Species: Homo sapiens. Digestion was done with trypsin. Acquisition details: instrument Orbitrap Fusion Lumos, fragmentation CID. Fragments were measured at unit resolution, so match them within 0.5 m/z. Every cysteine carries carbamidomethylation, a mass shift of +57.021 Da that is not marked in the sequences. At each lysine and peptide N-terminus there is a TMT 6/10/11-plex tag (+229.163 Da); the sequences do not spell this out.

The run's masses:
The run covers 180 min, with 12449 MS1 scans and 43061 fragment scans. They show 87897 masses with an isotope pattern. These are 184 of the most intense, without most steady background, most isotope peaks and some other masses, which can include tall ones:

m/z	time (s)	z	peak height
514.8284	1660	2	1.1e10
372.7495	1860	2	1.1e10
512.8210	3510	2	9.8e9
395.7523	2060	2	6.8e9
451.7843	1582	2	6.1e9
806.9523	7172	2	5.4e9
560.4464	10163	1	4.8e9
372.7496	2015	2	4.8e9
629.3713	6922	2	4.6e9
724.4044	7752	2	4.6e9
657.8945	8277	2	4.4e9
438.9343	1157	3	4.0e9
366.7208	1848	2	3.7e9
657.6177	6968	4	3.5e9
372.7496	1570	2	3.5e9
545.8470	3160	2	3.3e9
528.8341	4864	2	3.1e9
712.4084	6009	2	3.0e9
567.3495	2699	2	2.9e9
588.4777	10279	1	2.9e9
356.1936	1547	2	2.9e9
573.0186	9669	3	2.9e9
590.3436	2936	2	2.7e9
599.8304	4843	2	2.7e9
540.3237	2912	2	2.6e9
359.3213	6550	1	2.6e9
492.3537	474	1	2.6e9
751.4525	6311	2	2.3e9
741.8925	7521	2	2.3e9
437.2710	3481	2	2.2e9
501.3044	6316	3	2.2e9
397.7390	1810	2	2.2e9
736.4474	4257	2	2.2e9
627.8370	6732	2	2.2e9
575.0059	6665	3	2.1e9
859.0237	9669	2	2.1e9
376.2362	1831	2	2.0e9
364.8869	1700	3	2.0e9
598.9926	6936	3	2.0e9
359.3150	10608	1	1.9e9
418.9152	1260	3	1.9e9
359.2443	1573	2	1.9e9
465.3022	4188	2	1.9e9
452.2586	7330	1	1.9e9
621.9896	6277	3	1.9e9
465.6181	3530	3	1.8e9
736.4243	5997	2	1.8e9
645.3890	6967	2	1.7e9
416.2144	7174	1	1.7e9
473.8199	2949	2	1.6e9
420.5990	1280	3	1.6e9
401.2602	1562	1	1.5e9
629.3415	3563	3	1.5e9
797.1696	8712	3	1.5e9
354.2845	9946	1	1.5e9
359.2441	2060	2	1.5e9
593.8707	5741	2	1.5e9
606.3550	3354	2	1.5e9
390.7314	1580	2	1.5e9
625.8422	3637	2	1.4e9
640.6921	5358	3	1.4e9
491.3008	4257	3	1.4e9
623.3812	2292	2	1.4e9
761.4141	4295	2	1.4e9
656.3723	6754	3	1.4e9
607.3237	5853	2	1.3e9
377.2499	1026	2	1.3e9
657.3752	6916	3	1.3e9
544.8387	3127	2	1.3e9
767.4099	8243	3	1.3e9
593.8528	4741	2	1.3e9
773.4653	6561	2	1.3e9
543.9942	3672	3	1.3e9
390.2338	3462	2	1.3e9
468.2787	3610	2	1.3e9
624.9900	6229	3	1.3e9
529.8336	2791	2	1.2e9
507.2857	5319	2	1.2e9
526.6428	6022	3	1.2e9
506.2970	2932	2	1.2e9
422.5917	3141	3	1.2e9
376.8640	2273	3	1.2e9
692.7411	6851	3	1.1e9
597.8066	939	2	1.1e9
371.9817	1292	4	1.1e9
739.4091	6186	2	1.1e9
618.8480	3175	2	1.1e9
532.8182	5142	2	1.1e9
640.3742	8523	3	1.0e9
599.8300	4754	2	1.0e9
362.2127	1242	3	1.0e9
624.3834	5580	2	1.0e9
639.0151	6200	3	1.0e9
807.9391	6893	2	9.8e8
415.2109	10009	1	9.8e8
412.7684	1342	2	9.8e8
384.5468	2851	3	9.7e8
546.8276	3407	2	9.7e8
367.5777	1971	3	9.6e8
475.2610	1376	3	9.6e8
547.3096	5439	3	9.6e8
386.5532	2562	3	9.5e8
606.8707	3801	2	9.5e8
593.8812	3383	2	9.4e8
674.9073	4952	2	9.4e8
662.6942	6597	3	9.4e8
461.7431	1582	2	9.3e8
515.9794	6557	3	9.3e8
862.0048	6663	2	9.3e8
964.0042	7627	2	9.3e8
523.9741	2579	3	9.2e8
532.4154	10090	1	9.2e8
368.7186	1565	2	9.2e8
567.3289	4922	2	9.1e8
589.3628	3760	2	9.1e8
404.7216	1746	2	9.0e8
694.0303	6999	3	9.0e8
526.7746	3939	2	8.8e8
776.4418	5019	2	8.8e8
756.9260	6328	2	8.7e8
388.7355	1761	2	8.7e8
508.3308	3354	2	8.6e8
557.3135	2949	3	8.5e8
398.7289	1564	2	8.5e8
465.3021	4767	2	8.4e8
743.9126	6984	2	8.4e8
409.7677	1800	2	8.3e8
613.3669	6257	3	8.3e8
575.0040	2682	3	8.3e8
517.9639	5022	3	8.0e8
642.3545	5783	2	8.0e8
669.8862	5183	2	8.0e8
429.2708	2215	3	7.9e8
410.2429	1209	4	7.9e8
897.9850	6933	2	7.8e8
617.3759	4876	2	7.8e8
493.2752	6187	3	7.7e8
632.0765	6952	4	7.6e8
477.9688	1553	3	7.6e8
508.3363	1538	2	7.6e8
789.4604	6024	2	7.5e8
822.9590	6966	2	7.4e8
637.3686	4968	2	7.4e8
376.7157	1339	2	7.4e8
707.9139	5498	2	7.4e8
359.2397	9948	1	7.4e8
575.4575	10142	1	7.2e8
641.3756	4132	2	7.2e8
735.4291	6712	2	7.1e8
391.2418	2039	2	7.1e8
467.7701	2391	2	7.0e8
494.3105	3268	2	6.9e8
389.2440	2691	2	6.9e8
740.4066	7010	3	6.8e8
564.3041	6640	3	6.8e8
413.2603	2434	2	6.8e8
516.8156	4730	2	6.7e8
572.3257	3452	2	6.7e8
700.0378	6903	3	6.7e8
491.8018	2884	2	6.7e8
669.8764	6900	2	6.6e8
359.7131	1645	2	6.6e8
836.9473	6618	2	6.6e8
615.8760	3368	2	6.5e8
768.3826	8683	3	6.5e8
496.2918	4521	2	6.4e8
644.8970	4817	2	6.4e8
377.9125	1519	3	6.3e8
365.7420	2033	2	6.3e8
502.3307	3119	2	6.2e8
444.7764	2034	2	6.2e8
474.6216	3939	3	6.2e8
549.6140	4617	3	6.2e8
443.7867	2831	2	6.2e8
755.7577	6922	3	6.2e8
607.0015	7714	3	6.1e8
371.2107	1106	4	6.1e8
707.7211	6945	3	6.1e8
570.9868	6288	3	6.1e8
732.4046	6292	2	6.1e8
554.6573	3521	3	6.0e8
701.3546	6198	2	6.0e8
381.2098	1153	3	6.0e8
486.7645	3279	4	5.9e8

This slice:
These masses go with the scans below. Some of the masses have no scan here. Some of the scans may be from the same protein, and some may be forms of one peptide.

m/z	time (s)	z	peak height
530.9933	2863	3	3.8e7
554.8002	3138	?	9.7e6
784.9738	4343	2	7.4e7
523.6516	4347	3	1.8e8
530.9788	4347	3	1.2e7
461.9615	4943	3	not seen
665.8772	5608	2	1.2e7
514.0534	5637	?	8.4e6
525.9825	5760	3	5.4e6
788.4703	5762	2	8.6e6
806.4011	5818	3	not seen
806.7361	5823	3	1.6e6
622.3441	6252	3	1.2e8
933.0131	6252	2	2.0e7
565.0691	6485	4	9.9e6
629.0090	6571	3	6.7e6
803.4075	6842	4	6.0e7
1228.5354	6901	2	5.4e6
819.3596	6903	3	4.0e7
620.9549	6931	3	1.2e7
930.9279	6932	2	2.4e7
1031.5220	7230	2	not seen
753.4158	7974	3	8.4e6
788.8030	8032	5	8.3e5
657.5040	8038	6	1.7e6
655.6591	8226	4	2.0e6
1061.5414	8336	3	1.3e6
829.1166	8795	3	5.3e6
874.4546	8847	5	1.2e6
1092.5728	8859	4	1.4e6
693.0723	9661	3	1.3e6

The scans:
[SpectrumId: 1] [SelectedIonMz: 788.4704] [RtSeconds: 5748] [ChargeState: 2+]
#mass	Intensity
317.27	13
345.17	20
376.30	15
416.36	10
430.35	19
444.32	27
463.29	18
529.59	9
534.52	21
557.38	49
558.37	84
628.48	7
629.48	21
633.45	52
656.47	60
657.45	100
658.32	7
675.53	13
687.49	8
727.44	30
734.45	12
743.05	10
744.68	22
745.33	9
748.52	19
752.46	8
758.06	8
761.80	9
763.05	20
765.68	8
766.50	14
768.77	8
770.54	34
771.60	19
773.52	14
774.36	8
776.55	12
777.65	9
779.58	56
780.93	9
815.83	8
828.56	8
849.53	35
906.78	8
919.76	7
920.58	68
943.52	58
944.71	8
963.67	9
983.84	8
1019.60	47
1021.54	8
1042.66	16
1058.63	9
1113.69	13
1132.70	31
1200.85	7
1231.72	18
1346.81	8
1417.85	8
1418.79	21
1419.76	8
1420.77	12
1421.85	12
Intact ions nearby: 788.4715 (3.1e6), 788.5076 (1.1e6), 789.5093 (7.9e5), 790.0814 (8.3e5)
Identified fragments:
* 376.30 = y(1)
* 463.29 = y(2)
* 534.52 = y(3)
* 633.45 = y(4)
* 748.52 = y(5)
* 849.53 = y(6)
* 920.58 = y(7)
* 1019.60 = y(8)
* 1132.70 = y(9)
* 1231.72 = y(10)
* 345.17 = b(1)
* 444.32 = b(2)
* 557.38 = b(3)
* 656.47 = b(4)
* 727.44 = b(5)
* 828.56 = b(6)
* 943.52 = b(7)
* 1042.66 = b(8)
* 1113.69 = b(9)
* 1200.85 = b(10)
* 317.27 = a(1)
* 628.48 = a(4)
* 416.36 = a(2) or y(6)-H2O++
* 779.58 = precursor-H2O++
* 944.71 = b(7) M+1
First choice: DVLVATDVASK (confidence 99%)
Source protein: Probable ATP-dependent RNA helicase DDX41 (DDX41, Q9UJV9)

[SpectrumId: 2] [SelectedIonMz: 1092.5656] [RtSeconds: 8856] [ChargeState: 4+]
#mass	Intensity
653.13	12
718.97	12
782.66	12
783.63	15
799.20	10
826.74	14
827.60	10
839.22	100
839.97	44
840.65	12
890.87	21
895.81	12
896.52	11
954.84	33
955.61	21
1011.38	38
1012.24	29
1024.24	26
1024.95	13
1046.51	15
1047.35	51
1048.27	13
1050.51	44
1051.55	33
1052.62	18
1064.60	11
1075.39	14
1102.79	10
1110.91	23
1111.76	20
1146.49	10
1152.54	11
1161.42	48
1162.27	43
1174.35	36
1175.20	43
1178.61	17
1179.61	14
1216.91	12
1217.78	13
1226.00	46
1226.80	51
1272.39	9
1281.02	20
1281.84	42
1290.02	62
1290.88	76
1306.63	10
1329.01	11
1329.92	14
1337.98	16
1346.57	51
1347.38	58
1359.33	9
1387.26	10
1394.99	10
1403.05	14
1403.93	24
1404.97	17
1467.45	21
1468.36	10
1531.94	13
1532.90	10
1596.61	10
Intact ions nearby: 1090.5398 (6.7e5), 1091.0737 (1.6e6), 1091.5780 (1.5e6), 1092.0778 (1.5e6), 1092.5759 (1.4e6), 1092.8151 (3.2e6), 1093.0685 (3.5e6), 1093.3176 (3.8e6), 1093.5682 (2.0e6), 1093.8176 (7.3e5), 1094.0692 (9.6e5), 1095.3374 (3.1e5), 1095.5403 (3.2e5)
Identified fragments:
* 1217.78 = y(8)
* 653.13 = y(9)++
* 826.74 = y(12)++
* 954.84 = y(14)++
* 1011.38 = y(15)++
* 1046.51 = y(16)++
* 1110.91 = y(17)++
* 1161.42 = y(18)++
* 1226.00 = y(19)++
* 1290.02 = y(20)++
* 1346.57 = y(21)++
* 1403.05 = y(22)++
* 1050.51 = b(7)
* 1178.61 = b(8)
* 1306.63 = b(9)
* 1174.35 = b(18)++
* 1051.55 = b(7) M+1
* 1179.61 = b(8) M+1
First choice: SEEM[Oxidation]QTVQQEQLLQETQALQQSFLSEKDSLLQR (confidence 99%)
Source protein: Plectin (PLEC, Q15149)

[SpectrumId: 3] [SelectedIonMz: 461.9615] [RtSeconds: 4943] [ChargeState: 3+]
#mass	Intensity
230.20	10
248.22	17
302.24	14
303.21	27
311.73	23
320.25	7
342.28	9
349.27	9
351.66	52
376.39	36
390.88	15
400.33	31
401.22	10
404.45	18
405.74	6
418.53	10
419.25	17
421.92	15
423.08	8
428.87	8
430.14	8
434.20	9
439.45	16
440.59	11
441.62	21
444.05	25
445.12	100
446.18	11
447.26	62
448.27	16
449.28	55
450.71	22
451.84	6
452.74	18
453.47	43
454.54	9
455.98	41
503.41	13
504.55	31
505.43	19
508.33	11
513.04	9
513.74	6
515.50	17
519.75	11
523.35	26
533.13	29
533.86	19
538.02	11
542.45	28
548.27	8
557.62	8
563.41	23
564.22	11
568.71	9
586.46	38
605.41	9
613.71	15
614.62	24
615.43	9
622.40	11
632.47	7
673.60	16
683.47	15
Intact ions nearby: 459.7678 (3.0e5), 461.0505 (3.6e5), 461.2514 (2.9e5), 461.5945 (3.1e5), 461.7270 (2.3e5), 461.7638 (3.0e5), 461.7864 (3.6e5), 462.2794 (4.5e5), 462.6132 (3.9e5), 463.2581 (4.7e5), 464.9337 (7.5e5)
Identified fragments: -
First choice: unknown

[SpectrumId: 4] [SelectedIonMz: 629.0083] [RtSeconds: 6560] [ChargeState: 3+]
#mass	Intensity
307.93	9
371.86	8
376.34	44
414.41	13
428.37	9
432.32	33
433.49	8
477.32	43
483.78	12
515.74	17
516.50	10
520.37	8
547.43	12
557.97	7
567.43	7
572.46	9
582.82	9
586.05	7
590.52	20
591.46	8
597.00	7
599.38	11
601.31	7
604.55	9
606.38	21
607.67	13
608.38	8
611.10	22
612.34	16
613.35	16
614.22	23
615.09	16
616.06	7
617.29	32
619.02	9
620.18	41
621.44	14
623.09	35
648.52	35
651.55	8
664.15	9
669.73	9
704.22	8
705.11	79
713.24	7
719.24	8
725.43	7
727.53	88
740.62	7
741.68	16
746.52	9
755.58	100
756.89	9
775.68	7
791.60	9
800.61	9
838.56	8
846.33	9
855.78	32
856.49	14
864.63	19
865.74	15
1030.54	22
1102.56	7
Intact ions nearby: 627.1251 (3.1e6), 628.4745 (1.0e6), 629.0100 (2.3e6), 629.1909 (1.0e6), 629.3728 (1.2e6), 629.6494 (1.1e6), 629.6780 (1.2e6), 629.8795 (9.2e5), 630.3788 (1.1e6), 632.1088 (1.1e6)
Identified fragments:
* 432.32 = y(3)
* 547.43 = y(4)
* 846.33 = y(6)
* 1030.54 = y(8)
* 515.74 = y(8)++
* 572.46 = y(9)++
* 307.93 = b(3)++
* 371.86 = b(4)++
* 428.37 = b(5)++
* 520.37 = b(7)++
* 727.53 = b(10)++
* 791.60 = b(11)++
* 725.43 = b(4)-NH3
* 838.56 = b(5)-NH3
* 604.55 = b(8)-H2O++
* 855.78 = b(5) or b(12)++
* 623.09 = precursor-H2O+++
* 433.49 = y(3) M+1
First choice: IRDQLPSWIDQER (confidence 99%)
Source protein: Cytoplasmic dynein 2 heavy chain 1 (DYNC2H1, Q8NCM8)

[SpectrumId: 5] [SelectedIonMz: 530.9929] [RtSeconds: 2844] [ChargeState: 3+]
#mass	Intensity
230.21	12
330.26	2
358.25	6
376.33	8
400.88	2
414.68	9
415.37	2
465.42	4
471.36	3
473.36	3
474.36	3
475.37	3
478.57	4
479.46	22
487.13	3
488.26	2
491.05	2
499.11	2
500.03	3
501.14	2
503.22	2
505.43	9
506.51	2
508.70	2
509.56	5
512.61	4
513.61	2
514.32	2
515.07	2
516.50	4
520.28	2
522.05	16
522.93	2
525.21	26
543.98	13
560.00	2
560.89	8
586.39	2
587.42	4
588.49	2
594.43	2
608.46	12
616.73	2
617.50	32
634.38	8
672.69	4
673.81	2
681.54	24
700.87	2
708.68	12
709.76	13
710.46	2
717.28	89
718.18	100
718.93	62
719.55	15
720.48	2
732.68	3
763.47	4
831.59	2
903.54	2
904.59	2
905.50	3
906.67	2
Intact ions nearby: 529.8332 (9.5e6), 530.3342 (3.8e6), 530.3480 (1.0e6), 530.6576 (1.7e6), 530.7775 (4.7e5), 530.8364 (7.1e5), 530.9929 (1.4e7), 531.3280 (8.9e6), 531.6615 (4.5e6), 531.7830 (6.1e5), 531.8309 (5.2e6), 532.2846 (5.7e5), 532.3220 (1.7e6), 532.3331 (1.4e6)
Identified fragments:
* 376.33 = y(1)
* 505.43 = y(2)
* 634.38 = y(3)
* 763.47 = y(4)
* 560.89 = y(5)++
* 617.50 = y(6)++
* 358.25 = b(1)
* 471.36 = b(2)
* 414.68 = b(3)++
* 479.46 = b(4)++
* 543.98 = b(5)++
* 608.46 = b(6)++ or y(6)-H2O++
* 525.21 = precursor-H2O+++
* 506.51 = y(2) M+1
First choice: QLKEEEK (confidence 90%); or LQKEEEK (confidence 5%)
The evidence is split between these peptides.
Source protein: Probable ATP-dependent RNA helicase DDX41 (DDX41, Q9UJV9)

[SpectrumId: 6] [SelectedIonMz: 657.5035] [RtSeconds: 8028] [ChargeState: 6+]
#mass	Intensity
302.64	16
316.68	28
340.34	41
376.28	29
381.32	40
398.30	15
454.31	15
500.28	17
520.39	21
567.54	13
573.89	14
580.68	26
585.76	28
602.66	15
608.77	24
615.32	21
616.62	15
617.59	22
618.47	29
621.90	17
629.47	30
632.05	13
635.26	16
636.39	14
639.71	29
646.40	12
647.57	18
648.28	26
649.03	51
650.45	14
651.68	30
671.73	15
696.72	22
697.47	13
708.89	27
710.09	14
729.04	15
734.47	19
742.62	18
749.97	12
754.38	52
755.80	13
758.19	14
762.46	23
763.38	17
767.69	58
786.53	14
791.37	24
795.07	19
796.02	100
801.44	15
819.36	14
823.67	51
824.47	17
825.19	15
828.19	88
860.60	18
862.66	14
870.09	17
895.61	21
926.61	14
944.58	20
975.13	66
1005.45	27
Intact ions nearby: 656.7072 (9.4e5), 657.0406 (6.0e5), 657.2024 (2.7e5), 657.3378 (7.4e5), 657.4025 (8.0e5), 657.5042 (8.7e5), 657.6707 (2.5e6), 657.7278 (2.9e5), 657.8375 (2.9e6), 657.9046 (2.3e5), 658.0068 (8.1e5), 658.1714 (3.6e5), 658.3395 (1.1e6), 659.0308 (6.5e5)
Identified fragments:
* 500.28 = y(4)
* 615.32 = y(5)
* 762.46 = y(6)
* 870.09 = y(14)++
* 926.61 = y(15)++
* 398.30 = b(2)
* 316.68 = b(4)++
* 381.32 = b(5)++
* 617.59 = b(9)++
First choice: APPHELTEEEKQQILHSEEFLSFFDHSTR (confidence 99%)
Source protein: Cytoplasmic dynein 1 intermediate chain 2 (DYNC1I2, Q13409)

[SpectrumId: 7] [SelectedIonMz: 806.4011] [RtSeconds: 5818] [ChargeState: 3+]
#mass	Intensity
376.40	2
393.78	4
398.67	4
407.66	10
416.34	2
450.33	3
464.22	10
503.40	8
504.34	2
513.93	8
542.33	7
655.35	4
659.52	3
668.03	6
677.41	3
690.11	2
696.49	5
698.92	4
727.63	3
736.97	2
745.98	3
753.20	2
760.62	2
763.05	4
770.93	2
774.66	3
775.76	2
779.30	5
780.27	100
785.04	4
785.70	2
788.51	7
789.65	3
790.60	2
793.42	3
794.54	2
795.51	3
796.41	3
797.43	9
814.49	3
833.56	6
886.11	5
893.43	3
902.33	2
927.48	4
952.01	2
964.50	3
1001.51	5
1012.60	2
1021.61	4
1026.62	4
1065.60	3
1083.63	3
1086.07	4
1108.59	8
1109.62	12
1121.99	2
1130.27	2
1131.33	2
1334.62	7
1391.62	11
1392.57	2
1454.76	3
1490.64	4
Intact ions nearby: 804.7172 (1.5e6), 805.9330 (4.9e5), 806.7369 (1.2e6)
Identified fragments:
* 416.34 = y(3)
* 893.43 = y(7)
* 964.50 = y(8)
* 1021.61 = y(9)
* 1108.59 = y(10)
* 1334.62 = y(12)
* 668.03 = y(12)++
* 1391.62 = y(13)
* 696.49 = y(13)++
* 1490.64 = y(14)
* 745.98 = y(14)++
* 677.41 = b(4)
* 814.49 = b(5)
* 407.66 = b(5)++
* 927.48 = b(6)
* 464.22 = b(6)++
* 1026.62 = b(7)
* 513.93 = b(7)++
* 1083.63 = b(8)
* 542.33 = b(8)++
* 655.35 = b(10)++
* 698.92 = b(11)++
* 727.63 = b(12)++
* 763.05 = b(13)++
* 1001.51 = b(17)++
* 1121.99 = b(19)++
* 797.43 = b(14)-H2O++ or b(5)-NH3
* 1392.57 = y(13) M+1
First choice: CVTSHIVGPESGASCMVQIR (confidence 99%)
Source protein: V-set and immunoglobulin domain-containing protein 10 (VSIG10, Q8N0Z9)

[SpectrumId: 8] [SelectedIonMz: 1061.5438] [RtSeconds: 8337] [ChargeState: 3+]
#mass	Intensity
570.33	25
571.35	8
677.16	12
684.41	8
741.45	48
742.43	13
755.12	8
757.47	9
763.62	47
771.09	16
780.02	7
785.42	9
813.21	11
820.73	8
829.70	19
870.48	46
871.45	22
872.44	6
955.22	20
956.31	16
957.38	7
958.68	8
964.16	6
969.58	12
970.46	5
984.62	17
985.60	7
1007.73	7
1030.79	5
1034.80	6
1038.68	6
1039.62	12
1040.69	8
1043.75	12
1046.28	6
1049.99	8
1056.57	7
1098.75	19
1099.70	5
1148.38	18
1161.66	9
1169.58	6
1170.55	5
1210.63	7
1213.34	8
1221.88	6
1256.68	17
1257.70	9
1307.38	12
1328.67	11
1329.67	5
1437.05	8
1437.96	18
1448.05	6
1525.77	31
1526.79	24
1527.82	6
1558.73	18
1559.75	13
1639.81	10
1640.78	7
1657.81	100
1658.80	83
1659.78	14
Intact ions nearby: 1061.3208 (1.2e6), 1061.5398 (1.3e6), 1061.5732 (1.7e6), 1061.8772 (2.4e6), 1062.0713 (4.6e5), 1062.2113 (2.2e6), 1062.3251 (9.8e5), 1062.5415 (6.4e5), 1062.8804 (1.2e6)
Identified fragments:
* 570.33 = y(5)
* 684.41 = y(6)
* 741.45 = y(7)
* 870.48 = y(8)
* 969.58 = y(9)
* 1056.57 = y(10)
* 1169.58 = y(11)
* 1256.68 = y(12)
* 1525.77 = y(15)
* 763.62 = y(15)++
* 813.21 = y(16)++
* 757.47 = b(4)
* 984.62 = b(6)
* 1328.67 = b(9)
* 1558.73 = b(11)
* 1657.81 = b(12)
* 964.16 = b(15)++
* 1007.73 = b(16)++
* 1221.88 = b(20)++
* 1307.38 = b(22)++
* 1448.05 = b(25)++
* 1038.68 = y(10)-H2O
* 1039.62 = y(10)-NH3
* 1639.81 = b(12)-H2O
* 955.22 = b(15)-H2O++
* 1098.75 = b(18)-H2O++ or b(7)
* 742.43 = y(7) M+1
* 970.46 = y(9) M+1
* 1040.69 = y(10)-NH3 M+1
* 1170.55 = y(11) M+1
* 1257.70 = y(12) M+1
* 1329.67 = b(9) M+1
* 1526.79 = y(15) M+1
* 1559.75 = b(11) M+1
* 1658.80 = b(12) M+1
First choice: LDLWNLNN[Deamidated]DTEVPTASISVEGNPALNR (confidence 55%); or LDLWNLN[Deamidated]NDTEVPTASISVEGNPALNR (confidence 35%); or LDLWN[Deamidated]LNNDTEVPTASISVEGNPALNR (confidence 5%)
Localization is not certain.
Source protein: Cytoplasmic dynein 1 intermediate chain 2 (DYNC1I2, Q13409)

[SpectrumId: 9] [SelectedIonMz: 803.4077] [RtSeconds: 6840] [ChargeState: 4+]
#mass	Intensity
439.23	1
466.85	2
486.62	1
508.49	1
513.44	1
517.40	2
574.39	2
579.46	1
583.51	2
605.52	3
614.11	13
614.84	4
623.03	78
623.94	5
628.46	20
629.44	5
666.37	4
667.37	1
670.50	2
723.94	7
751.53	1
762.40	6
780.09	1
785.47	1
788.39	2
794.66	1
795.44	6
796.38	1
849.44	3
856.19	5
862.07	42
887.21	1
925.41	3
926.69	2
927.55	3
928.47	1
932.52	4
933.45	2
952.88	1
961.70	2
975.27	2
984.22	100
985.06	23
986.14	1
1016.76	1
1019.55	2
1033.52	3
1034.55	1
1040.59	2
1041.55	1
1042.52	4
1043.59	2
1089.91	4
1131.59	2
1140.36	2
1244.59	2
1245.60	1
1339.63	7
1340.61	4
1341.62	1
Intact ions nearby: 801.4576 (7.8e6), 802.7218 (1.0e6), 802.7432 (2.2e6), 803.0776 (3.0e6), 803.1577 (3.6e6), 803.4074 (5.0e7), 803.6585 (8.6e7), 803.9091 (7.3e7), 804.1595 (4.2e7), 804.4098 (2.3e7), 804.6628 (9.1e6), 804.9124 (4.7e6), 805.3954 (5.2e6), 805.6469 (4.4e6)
Identified fragments:
* 666.37 = y(5)
* 795.44 = y(6)
* 932.52 = y(7)
* 466.85 = y(7)++
* 1033.52 = y(8)
* 517.40 = y(8)++
* 623.03 = y(10)++
* 862.07 = y(20)+++
* 628.46 = b(4)
* 927.55 = b(7)
* 1042.52 = b(8)
* 926.69 = b(13)++
* 984.22 = b(14)++
* 1140.36 = b(17)++
* 614.11 = y(10)-H2O++
* 629.44 = b(4) M+1
* 667.37 = y(5) M+1
* 796.38 = y(6) M+1
* 928.47 = b(7) M+1
* 933.45 = y(7) M+1
* 1034.55 = y(8) M+1
* 1043.59 = b(8) M+1
First choice: VLADPSDDTKGFFDPNTHENLTYR (confidence 99%)
Source protein: Plectin (PLEC, Q15149)

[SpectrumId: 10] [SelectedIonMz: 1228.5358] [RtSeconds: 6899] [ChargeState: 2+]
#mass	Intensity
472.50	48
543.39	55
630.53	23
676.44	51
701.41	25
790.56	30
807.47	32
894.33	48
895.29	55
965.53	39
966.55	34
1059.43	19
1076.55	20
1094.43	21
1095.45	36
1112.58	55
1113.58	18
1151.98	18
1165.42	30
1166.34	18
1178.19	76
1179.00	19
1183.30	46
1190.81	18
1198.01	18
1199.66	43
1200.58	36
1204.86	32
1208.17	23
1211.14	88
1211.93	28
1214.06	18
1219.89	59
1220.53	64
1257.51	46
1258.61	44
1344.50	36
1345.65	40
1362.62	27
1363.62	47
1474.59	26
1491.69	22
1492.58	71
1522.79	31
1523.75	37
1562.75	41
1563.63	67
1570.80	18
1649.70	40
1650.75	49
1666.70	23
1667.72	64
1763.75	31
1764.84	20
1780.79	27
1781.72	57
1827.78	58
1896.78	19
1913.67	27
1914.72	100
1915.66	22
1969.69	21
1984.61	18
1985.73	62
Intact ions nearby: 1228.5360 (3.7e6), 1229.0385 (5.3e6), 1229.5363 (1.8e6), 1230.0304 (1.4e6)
Identified fragments:
* 676.44 = y(6)
* 807.47 = y(7)
* 965.53 = y(9)
* 1112.58 = y(10)
* 1199.66 = y(11)
* 1362.62 = y(12)
* 1522.79 = y(13)
* 1666.70 = y(15)
* 1913.67 = y(17)
* 543.39 = b(3)
* 630.53 = b(4)
* 790.56 = b(5)
* 1094.43 = b(8)
* 1257.51 = b(9)
* 1344.50 = b(10)
* 1491.69 = b(11)
* 1562.75 = b(12)
* 1649.70 = b(13)
* 1780.79 = b(14)
* 1896.78 = y(17)-NH3
* 1076.55 = b(8)-H2O
* 1474.59 = b(11)-NH3
* 1763.75 = b(14)-NH3
* 1219.89 = precursor-H2O++
* 1113.58 = y(10) M+1
* 1200.58 = y(11) M+1
* 1258.61 = b(9) M+1
* 1523.75 = y(13) M+1
* 1650.75 = b(13) M+1
* 1764.84 = b(14)-NH3 M+1
First choice: NQASCGSCYSFASMGMLEAR (confidence 99%)
Source protein: Dipeptidyl peptidase 1 (CTSC, P53634)

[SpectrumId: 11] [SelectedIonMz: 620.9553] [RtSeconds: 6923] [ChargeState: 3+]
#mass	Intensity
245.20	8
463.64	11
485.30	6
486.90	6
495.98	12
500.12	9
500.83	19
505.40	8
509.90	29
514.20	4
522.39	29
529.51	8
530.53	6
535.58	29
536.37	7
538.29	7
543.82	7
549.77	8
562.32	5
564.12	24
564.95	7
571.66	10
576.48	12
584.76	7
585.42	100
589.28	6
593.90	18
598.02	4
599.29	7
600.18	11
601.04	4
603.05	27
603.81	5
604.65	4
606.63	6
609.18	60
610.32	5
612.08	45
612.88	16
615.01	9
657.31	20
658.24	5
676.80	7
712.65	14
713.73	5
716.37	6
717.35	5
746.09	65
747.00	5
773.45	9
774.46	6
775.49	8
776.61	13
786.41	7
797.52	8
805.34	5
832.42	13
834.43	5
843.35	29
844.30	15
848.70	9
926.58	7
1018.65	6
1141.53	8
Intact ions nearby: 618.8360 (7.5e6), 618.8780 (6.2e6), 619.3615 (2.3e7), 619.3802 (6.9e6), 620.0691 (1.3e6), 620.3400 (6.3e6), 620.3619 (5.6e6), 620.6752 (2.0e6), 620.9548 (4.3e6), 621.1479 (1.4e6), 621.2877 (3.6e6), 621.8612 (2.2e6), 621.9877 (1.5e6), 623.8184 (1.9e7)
Identified fragments:
* 485.30 = y(3)
* 657.31 = y(5)
* 786.41 = y(6)
* 843.35 = y(7)
* 543.82 = y(9)++
* 775.49 = b(5)
* 832.42 = b(6)
* 1018.65 = b(7)
* 509.90 = b(7)++
* 538.29 = b(8)++
* 603.05 = b(9)++
* 585.42 = y(10)-H2O++
* 599.29 = b(3)-H2O
* 500.83 = b(7)-H2O++
* 529.51 = b(8)-H2O++
* 593.90 = b(9)-H2O++
* 589.28 = a(3)
* 615.01 = precursor-H2O+++
* 658.24 = y(5) M+1
* 844.30 = y(7) M+1
First choice: NSWGTGWGEN[Deamidated]GYFR (confidence 95%)
Source protein: Dipeptidyl peptidase 1 (CTSC, P53634)

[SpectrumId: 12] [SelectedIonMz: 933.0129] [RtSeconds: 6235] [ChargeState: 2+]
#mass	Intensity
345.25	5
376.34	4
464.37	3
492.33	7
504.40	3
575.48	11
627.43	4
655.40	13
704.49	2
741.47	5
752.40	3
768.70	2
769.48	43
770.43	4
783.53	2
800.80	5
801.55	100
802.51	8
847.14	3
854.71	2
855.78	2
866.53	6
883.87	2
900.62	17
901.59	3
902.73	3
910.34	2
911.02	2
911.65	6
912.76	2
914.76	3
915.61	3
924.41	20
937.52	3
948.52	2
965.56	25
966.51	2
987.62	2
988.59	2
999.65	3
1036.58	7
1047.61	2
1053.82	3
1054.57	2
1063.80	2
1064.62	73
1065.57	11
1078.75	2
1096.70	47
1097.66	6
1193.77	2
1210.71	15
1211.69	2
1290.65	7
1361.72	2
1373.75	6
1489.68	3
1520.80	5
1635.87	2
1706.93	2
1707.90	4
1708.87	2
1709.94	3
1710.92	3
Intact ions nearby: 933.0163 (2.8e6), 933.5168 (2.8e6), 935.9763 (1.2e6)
Identified fragments:
* 376.34 = y(1)
* 504.40 = y(2)
* 575.48 = y(3)
* 704.49 = y(4)
* 801.55 = y(5)
* 900.62 = y(6)
* 999.65 = y(7)
* 1096.70 = y(8)
* 1210.71 = y(9)
* 1373.75 = y(10)
* 1520.80 = y(11)
* 345.25 = b(1)
* 492.33 = b(2)
* 655.40 = b(3)
* 769.48 = b(4)
* 866.53 = b(5)
* 965.56 = b(6)
* 1064.62 = b(7)
* 1290.65 = b(9)
* 1361.72 = b(10)
* 1489.68 = b(11)
* 783.53 = y(5)-H2O
* 1078.75 = y(8)-H2O
* 1193.77 = y(9)-NH3
* 752.40 = b(4)-NH3
* 948.52 = b(6)-NH3
* 1047.61 = b(7)-NH3
* 464.37 = a(2)
* 627.43 = a(3)
* 741.47 = a(4)
* 937.52 = a(6)
* 1036.58 = a(7)
* 924.41 = precursor-H2O++
* 770.43 = b(4) M+1
* 802.51 = y(5) M+1
* 901.59 = y(6) M+1
* 966.51 = b(6) M+1
* 1065.57 = b(7) M+1
* 1097.66 = y(8) M+1
* 1211.69 = y(9) M+1
First choice: DFYNPVVPEAQK (confidence 99%)
Source protein: Claudin-3 (CLDN3, O15551)

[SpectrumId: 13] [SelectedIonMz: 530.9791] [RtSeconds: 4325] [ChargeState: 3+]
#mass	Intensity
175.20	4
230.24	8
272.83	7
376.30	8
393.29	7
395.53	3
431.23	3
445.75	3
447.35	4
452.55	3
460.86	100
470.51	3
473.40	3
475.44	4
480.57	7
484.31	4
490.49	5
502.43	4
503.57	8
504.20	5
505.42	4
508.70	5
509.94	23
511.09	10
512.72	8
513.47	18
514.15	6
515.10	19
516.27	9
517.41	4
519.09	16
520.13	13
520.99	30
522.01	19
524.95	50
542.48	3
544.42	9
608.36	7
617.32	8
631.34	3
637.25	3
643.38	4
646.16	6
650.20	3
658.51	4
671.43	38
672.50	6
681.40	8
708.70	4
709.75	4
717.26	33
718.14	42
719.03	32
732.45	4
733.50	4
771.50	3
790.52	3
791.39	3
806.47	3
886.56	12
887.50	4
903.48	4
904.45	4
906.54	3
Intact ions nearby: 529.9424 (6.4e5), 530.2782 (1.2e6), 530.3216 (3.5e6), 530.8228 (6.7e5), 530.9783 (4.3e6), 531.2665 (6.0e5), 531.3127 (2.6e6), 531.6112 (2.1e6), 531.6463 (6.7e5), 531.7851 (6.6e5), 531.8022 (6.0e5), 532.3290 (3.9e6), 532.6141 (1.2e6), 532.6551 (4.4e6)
Identified fragments: -
First choice: unidentified

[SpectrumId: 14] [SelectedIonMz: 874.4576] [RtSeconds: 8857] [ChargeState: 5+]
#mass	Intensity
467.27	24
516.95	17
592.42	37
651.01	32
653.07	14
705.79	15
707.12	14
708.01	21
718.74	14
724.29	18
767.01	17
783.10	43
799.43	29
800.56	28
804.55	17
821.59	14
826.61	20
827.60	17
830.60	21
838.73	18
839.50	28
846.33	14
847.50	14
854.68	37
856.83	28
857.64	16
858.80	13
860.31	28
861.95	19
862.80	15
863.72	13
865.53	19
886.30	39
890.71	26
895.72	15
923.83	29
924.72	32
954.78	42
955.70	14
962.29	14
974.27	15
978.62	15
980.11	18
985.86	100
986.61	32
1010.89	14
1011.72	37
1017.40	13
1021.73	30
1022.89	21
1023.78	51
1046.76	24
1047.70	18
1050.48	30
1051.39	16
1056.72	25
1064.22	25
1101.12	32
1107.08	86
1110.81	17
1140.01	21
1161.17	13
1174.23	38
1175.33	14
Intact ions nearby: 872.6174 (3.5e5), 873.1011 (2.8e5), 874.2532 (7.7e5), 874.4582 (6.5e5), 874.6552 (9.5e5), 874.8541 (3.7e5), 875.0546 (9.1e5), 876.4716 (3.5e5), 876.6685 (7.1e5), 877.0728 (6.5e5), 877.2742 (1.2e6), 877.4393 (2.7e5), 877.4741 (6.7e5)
Identified fragments:
* 653.07 = y(9)++
* 783.10 = y(11)++
* 826.61 = y(12)++
* 890.71 = y(13)++
* 954.78 = y(14)++
* 1046.76 = y(16)++
* 1110.81 = y(17)++
* 1161.17 = y(18)++
* 1050.48 = b(7)
* 1174.23 = b(18)++
* 1051.39 = b(7) M+1
First choice: SEEM[Oxidation]QTVQQEQLLQETQALQQSFLSEKDSLLQR as its M+1 isotope (confidence 80%)
Source protein: Plectin (PLEC, Q15149), if the peptide is right

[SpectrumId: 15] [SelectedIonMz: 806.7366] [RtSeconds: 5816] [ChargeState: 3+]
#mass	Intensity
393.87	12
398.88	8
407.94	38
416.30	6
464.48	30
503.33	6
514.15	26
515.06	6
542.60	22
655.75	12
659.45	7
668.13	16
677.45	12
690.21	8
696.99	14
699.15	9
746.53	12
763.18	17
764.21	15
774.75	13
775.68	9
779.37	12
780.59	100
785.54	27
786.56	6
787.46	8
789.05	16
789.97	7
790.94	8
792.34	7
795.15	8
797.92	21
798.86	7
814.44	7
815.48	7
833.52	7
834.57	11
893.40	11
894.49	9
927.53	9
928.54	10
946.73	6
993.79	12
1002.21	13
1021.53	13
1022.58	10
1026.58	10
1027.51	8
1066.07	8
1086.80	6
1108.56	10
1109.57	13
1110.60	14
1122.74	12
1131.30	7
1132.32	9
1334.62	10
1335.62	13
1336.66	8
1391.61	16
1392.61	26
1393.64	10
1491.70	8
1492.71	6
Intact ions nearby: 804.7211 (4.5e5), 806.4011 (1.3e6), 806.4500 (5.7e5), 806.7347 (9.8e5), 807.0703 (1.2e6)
Identified fragments:
* 416.30 = y(3)
* 893.40 = y(7)
* 1021.53 = y(9)
* 1108.56 = y(10)
* 1334.62 = y(12)
* 668.13 = y(12)++
* 1391.61 = y(13)
* 677.45 = b(4)
* 814.44 = b(5)
* 407.94 = b(5)++
* 927.53 = b(6)
* 464.48 = b(6)++
* 1026.58 = b(7)
* 514.15 = b(7)++
* 542.60 = b(8)++
* 655.75 = b(10)++
* 699.15 = b(11)++
* 763.18 = b(13)++
* 1022.58 = y(9) M+1
* 1027.51 = b(7) M+1
First choice: CVTSHIVGPESGASCMVQIR as its M+1 isotope (confidence 98%)
Source protein: V-set and immunoglobulin domain-containing protein 10 (VSIG10, Q8N0Z9)

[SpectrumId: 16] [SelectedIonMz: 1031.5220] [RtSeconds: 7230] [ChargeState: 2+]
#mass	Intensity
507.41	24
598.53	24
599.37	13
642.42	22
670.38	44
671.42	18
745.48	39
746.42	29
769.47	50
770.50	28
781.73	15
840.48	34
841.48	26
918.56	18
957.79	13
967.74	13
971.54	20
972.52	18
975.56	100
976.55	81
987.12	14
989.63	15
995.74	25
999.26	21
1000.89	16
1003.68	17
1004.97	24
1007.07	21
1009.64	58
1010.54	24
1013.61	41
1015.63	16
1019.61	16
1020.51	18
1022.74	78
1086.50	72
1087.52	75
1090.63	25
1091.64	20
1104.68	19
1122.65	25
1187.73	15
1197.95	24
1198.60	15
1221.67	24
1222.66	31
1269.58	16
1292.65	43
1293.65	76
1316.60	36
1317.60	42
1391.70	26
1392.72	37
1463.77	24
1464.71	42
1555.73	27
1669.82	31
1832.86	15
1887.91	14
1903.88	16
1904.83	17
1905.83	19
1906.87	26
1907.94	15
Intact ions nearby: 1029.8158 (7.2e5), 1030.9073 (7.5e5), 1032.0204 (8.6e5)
Identified fragments:
* 598.53 = y(6)
* 745.48 = y(7)
* 975.56 = y(9)
* 1090.63 = y(10)
* 1221.67 = y(11)
* 1292.65 = y(12)
* 1391.70 = y(13)
* 507.41 = b(2)
* 670.38 = b(3)
* 769.47 = b(4)
* 840.48 = b(5)
* 971.54 = b(6)
* 1086.50 = b(7)
* 1187.73 = b(8)
* 1316.60 = b(9)
* 1463.77 = b(10)
* 642.42 = a(3)
* 671.42 = b(3) M+1
* 770.50 = b(4) M+1
* 1091.64 = y(10) M+1
First choice: YNYVAMDTEFPGVVAR as its M+1 isotope (confidence 90%)

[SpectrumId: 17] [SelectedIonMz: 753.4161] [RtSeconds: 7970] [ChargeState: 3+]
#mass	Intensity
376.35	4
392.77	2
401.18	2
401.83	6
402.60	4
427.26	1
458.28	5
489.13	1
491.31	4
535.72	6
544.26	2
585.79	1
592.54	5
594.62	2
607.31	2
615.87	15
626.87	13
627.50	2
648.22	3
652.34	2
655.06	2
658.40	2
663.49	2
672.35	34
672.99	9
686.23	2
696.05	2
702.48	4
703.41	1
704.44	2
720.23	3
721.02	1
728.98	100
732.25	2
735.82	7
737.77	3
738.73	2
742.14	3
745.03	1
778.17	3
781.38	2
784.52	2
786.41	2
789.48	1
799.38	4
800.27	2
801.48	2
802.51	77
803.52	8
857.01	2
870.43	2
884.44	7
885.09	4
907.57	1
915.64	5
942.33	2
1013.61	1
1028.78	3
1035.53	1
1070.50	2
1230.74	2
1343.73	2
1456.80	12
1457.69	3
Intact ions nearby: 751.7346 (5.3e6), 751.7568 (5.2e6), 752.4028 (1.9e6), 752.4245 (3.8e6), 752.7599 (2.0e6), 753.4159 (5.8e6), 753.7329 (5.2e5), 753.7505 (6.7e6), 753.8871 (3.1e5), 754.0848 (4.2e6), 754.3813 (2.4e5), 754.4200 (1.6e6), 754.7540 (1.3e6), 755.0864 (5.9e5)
Identified fragments:
* 376.35 = y(1)
* 491.31 = y(2)
* 802.51 = y(5)
* 401.83 = y(5)++
* 915.64 = y(6)
* 1028.78 = y(7)
* 458.28 = b(2)
* 799.38 = b(5)
* 535.72 = b(8)++
* 615.87 = b(9)++
* 1343.73 = b(10)
* 672.35 = b(10)++
* 1456.80 = b(11)
* 728.98 = b(11)++
* 884.44 = b(14)++
* 784.52 = y(5)-H2O
* 800.27 = b(5) M+1
* 803.52 = y(5) M+1
* 1457.69 = b(11) M+1
First choice: VEDPETGLCLLPLTDK (confidence 99%)
Source protein: Plectin (PLEC, Q15149)

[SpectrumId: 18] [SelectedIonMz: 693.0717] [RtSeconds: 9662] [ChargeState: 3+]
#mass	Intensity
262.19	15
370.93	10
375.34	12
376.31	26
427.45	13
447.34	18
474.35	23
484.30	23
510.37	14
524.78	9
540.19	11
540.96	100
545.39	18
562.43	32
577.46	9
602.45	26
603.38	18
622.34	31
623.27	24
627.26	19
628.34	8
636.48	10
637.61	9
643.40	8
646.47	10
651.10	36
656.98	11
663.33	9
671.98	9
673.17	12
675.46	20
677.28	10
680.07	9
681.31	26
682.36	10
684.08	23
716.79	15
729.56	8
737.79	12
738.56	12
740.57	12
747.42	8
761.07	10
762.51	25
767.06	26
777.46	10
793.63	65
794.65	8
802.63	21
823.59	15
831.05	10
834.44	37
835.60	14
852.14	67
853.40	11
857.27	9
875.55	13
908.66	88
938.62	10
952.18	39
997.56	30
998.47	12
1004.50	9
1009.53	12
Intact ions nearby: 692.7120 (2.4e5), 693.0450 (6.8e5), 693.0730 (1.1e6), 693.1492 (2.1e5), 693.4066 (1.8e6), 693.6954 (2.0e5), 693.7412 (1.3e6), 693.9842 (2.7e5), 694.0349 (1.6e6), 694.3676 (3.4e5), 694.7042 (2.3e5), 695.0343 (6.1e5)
Identified fragments:
* 262.19 = y(2)
* 375.34 = y(3)
* 474.35 = y(4)
* 545.39 = y(5)
* 646.47 = y(6)
* 777.46 = y(7)
* 834.44 = y(8)
* 997.56 = y(9)
* 740.57 = b(5)
* 540.96 = b(8)++
* 622.34 = b(9)++
* 651.10 = b(10)++
* 767.06 = b(12)++
* 802.63 = b(13)++
* 852.14 = b(14)++
* 908.66 = b(15)++
* 952.18 = b(16)++
* 793.63 = b(13)-H2O++
* 998.47 = y(9) M+1
First choice: VANILINLYGMTAVLSR (confidence 99%)
Source protein: Complex I assembly factor ACAD9, mitochondrial (ACAD9, Q9H845)

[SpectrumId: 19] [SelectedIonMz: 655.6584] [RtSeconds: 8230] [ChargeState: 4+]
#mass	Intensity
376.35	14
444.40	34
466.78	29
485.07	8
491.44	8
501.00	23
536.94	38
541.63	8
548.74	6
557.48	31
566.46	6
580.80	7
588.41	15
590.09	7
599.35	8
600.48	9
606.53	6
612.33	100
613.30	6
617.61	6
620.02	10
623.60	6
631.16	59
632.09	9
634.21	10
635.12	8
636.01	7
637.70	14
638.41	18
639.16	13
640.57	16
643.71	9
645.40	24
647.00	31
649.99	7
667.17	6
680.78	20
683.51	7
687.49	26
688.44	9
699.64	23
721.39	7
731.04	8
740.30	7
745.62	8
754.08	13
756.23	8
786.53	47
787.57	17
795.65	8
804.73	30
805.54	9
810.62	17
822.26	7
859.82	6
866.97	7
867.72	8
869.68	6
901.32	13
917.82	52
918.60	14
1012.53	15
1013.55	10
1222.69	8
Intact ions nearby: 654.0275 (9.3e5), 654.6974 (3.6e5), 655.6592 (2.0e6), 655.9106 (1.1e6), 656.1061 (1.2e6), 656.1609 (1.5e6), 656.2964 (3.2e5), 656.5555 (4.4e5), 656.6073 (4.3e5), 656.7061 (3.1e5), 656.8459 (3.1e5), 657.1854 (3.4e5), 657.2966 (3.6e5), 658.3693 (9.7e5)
Identified fragments:
* 376.35 = y(1)
* 444.40 = y(4)++
* 501.00 = y(5)++
* 557.48 = y(6)++
* 631.16 = y(7)++
* 699.64 = y(8)++
* 756.23 = y(9)++
* 804.73 = y(10)++
* 536.94 = y(10)+++
* 917.82 = y(12)++
* 645.40 = y(13)+++
* 588.41 = b(4)
* 687.49 = b(5)
* 786.53 = b(6)
* 1012.53 = b(8)
* 1222.69 = b(10)
* 680.78 = b(11)++
* 754.08 = b(12)++
* 810.62 = b(13)++
* 866.97 = b(14)++
* 612.33 = y(12)+++ or b(10)++
* 688.44 = b(5) M+1
* 787.57 = b(6) M+1
* 1013.55 = b(8) M+1
First choice: GTSIVVPEPLHFLLPGKK (confidence 99%)
Source protein: Ufm1-specific protease 2 (UFSP2, Q9NUQ7)

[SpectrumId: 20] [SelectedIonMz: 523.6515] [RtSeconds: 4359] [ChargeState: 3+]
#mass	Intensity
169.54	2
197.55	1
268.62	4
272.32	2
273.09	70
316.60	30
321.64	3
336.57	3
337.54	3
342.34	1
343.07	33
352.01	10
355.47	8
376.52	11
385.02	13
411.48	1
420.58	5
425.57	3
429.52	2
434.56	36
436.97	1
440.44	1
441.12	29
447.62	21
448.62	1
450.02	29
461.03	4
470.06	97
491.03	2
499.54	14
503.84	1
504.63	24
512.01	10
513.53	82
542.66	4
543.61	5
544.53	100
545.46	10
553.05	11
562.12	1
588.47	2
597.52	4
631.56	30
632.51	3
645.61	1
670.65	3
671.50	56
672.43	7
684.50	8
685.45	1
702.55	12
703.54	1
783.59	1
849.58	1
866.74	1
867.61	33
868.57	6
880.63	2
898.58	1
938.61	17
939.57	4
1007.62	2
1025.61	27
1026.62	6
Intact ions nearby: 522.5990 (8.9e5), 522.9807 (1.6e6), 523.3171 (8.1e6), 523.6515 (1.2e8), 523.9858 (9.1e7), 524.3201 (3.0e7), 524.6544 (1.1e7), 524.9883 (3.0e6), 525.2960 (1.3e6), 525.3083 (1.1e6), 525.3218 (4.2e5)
Identified fragments:
* 376.52 = y(1)
* 447.62 = y(2)
* 544.53 = y(3)
* 631.56 = y(4)
* 316.60 = y(4)++
* 702.55 = y(5)
* 352.01 = y(5)++
* 450.02 = y(7)++
* 542.66 = b(3)
* 671.50 = b(4)
* 385.02 = b(5)++
* 867.61 = b(6)
* 434.56 = b(6)++
* 938.61 = b(7)
* 470.06 = b(7)++
* 1025.61 = b(8)
* 513.53 = b(8)++
* 597.52 = b(10)++
* 684.50 = y(5)-H2O
* 441.12 = y(7)-H2O++
* 425.57 = b(6)-H2O++
* 461.03 = b(7)-H2O++
* 504.63 = b(8)-H2O++
* 553.05 = b(9)-H2O++
* 588.47 = b(10)-H2O++
* 273.09 = y(3)++ or a(1)
* 448.62 = y(2) M+1
* 545.46 = y(3) M+1
* 632.51 = y(4) M+1
* 672.43 = b(4) M+1
* 685.45 = y(5)-H2O M+1
* 703.54 = y(5) M+1
* 868.57 = b(6) M+1
* 939.57 = b(7) M+1
* 1026.62 = b(8) M+1
First choice: AQLEPVASPAK (confidence 99%)
Source protein: Plectin (PLEC, Q15149)

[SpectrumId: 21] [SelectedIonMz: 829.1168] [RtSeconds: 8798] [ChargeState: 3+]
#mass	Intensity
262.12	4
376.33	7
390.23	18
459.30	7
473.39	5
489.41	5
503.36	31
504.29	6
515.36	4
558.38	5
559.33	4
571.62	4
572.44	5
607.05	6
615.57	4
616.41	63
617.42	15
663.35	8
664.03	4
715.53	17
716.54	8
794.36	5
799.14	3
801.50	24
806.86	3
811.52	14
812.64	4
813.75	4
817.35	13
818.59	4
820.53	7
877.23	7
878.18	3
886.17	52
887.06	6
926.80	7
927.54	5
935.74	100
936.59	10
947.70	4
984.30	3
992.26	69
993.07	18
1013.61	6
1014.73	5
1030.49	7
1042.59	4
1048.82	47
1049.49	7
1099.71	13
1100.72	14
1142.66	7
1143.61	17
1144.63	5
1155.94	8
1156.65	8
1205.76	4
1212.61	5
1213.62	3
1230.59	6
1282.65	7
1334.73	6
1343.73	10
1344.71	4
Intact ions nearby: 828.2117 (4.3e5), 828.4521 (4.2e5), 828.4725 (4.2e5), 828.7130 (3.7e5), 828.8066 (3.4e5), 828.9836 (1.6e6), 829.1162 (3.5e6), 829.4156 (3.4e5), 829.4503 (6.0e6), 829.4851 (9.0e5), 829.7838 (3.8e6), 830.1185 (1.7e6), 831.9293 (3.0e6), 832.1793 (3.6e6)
Identified fragments:
* 262.12 = y(2)
* 390.23 = y(3)
* 503.36 = y(4)
* 715.53 = y(6)
* 1013.61 = y(9)
* 1142.66 = y(10)
* 1030.49 = b(8)
* 1143.61 = b(9)
* 1230.59 = b(10)
* 1343.73 = b(11)
* 886.17 = b(15)++
* 1048.82 = b(18)++
* 811.52 = y(7)-NH3
* 1212.61 = b(10)-H2O
* 820.53 = b(14)-H2O++
* 616.41 = y(5) or b(4)
* 935.74 = y(17)++ or b(16)++
* 992.26 = y(18)++ or b(17)++
* 504.29 = y(4) M+1
* 716.54 = y(6) M+1
* 812.64 = y(7)-NH3 M+1
* 1014.73 = y(9) M+1
* 1144.63 = b(9) M+1
* 1213.62 = b(10)-H2O M+1
* 1344.71 = b(11) M+1
First choice: SEGLPSDDLSIENALVILQSR (confidence 99%)
Source protein: Cytoplasmic dynein 2 heavy chain 1 (DYNC2H1, Q8NCM8)

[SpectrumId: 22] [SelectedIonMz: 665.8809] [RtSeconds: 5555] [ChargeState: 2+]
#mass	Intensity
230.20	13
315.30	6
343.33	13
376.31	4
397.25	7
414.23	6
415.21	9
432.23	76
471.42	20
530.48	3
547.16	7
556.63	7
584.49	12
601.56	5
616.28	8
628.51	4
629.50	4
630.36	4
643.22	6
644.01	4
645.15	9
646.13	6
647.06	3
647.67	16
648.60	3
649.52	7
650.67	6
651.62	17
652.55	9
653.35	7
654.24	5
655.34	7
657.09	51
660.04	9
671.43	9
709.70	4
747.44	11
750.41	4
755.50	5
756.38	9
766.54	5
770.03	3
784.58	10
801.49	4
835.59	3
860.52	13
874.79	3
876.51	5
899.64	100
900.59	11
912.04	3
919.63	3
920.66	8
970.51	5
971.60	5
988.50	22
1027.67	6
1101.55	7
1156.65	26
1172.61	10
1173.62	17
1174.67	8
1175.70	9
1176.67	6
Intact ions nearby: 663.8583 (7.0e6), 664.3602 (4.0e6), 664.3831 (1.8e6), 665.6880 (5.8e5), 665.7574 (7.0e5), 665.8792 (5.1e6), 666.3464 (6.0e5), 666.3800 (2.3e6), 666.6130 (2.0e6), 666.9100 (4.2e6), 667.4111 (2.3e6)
Identified fragments:
* 432.23 = y(3)
* 747.44 = y(6)
* 860.52 = y(7)
* 988.50 = y(8)
* 343.33 = b(1)
* 471.42 = b(2)
* 584.49 = b(3)
* 671.43 = b(4)
* 784.58 = b(5)
* 899.64 = b(6)
* 1027.67 = b(7)
* 1156.65 = b(8)
* 414.23 = y(3)-H2O
* 415.21 = y(3)-NH3
* 970.51 = y(8)-H2O
* 766.54 = b(5)-H2O
* 315.30 = a(1)
* 657.09 = precursor-H2O++
* 900.59 = b(6) M+1
First choice: LQISLDQER (confidence 99%)
Source protein: Cytoplasmic dynein 2 heavy chain 1 (DYNC2H1, Q8NCM8)

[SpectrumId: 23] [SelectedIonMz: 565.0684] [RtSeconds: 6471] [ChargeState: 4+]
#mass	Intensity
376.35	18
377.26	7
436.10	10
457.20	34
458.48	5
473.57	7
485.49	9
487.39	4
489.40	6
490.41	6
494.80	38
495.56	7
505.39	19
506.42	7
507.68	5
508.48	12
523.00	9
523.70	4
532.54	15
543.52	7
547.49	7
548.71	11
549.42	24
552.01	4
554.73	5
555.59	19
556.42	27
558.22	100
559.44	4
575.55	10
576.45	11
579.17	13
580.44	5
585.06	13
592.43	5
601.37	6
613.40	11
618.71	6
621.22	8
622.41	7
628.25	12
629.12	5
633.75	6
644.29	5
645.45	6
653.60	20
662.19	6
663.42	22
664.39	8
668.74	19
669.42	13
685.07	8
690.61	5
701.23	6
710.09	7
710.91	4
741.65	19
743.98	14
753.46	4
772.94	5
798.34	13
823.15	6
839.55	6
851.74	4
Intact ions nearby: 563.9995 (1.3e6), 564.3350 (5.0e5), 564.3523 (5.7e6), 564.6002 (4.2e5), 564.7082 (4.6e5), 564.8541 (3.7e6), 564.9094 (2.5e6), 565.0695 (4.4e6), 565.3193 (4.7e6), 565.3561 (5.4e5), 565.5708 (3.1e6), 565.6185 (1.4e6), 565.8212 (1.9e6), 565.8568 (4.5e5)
Identified fragments:
* 376.35 = y(1)
* 505.39 = y(2)
* 576.45 = y(3)
* 663.42 = y(4)
* 585.06 = y(8)++
* 653.60 = y(9)++
* 710.09 = y(10)++
* 457.20 = b(3)
* 556.42 = b(4)
* 613.40 = b(5)
* 839.55 = b(7)
* 621.22 = b(10)++
* 741.65 = b(12)++
* 798.34 = b(13)++
* 487.39 = y(2)-H2O
* 645.45 = y(4)-H2O
* 506.42 = y(2) M+1
* 664.39 = y(4) M+1
First choice: AGVVGPELHEQLLSAEK, carrying a sodium ion in place of a proton (+21.982 Da) at an undetermined site (confidence 90%)
Source protein: Plectin (PLEC, Q15149)

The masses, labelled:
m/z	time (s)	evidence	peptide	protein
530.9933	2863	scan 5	QLKEEEK	DDX41
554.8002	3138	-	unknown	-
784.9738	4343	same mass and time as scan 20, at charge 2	AQLEPVASPAK	PLEC
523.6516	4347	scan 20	AQLEPVASPAK	PLEC
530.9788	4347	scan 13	unknown	-
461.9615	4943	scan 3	unknown	-
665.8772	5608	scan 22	LQISLDQER	DYNC2H1
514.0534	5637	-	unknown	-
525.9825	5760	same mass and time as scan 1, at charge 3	DVLVATDVASK	DDX41
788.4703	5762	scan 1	DVLVATDVASK	DDX41
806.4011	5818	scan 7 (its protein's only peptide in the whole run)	CVTSHIVGPESGASCMVQIR	VSIG10 (rests on one peptide)
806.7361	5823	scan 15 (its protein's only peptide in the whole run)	CVTSHIVGPESGASCMVQIR as its M+1 isotope	VSIG10 (rests on one peptide)
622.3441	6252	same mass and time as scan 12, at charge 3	DFYNPVVPEAQK	CLDN3
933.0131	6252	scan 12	DFYNPVVPEAQK	CLDN3
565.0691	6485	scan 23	AGVVGPELHEQLLSAEK + a sodium ion in place of a proton (+21.982 Da) (site open)	PLEC
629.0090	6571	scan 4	IRDQLPSWIDQER	DYNC2H1
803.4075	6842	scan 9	VLADPSDDTKGFFDPNTHENLTYR	PLEC
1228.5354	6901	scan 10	NQASCGSCYSFASMGMLEAR	CTSC
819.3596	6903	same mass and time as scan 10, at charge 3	NQASCGSCYSFASMGMLEAR	CTSC
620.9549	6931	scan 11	NSWGTGWGEN[Deamidated]GYFR	CTSC
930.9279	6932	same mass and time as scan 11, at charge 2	NSWGTGWGEN[Deamidated]GYFR	CTSC
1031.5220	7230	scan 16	YNYVAMDTEFPGVVAR as its M+1 isotope	-
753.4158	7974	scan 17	VEDPETGLCLLPLTDK	PLEC
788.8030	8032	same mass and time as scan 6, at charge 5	APPHELTEEEKQQILHSEEFLSFFDHSTR	DYNC1I2
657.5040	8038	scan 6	APPHELTEEEKQQILHSEEFLSFFDHSTR	DYNC1I2
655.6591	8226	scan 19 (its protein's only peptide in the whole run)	GTSIVVPEPLHFLLPGKK	UFSP2 (rests on one peptide)
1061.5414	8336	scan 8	LDLWNLNN[Deamidated]DTEVPTASISVEGNPALNR (site uncertain)	DYNC1I2
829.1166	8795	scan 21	SEGLPSDDLSIENALVILQSR	DYNC2H1
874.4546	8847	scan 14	SEEM[Oxidation]QTVQQEQLLQETQALQQSFLSEKDSLLQR as its M+1 isotope (uncertain)	PLEC, if the peptide is right
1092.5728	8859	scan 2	SEEM[Oxidation]QTVQQEQLLQETQALQQSFLSEKDSLLQR	PLEC
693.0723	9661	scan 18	VANILINLYGMTAVLSR	ACAD9

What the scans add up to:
- Scans 1 and 5: 2 peptides of Probable ATP-dependent RNA helicase DDX41 (DDX41, Q9UJV9). These scans cover residues 109-115 and 484-494 of its 622 residues.
- Scans 2, 9, 17, 20 and 23: 5 peptides of Plectin (PLEC, Q15149). These scans cover residues 1428-1438, 2610-2642, 3009-3024, 3552-3568 and 3638-3661 of its 4684 residues. Scan 14 may belong here too.
- Scans 4, 21 and 22: 3 peptides of Cytoplasmic dynein 2 heavy chain 1 (DYNC2H1, Q8NCM8). These scans cover residues 3255-3275, 3481-3489 and 3610-3622 of its 4307 residues.
- Scans 6 and 8: 2 peptides of Cytoplasmic dynein 1 intermediate chain 2 (DYNC1I2, Q13409). These scans cover residues 203-231 and 549-575 of its 638 residues.
- Scans 10 and 11: 2 peptides of Dipeptidyl peptidase 1 (CTSC, P53634). These scans cover residues 251-270 and 427-440 of its 463 residues.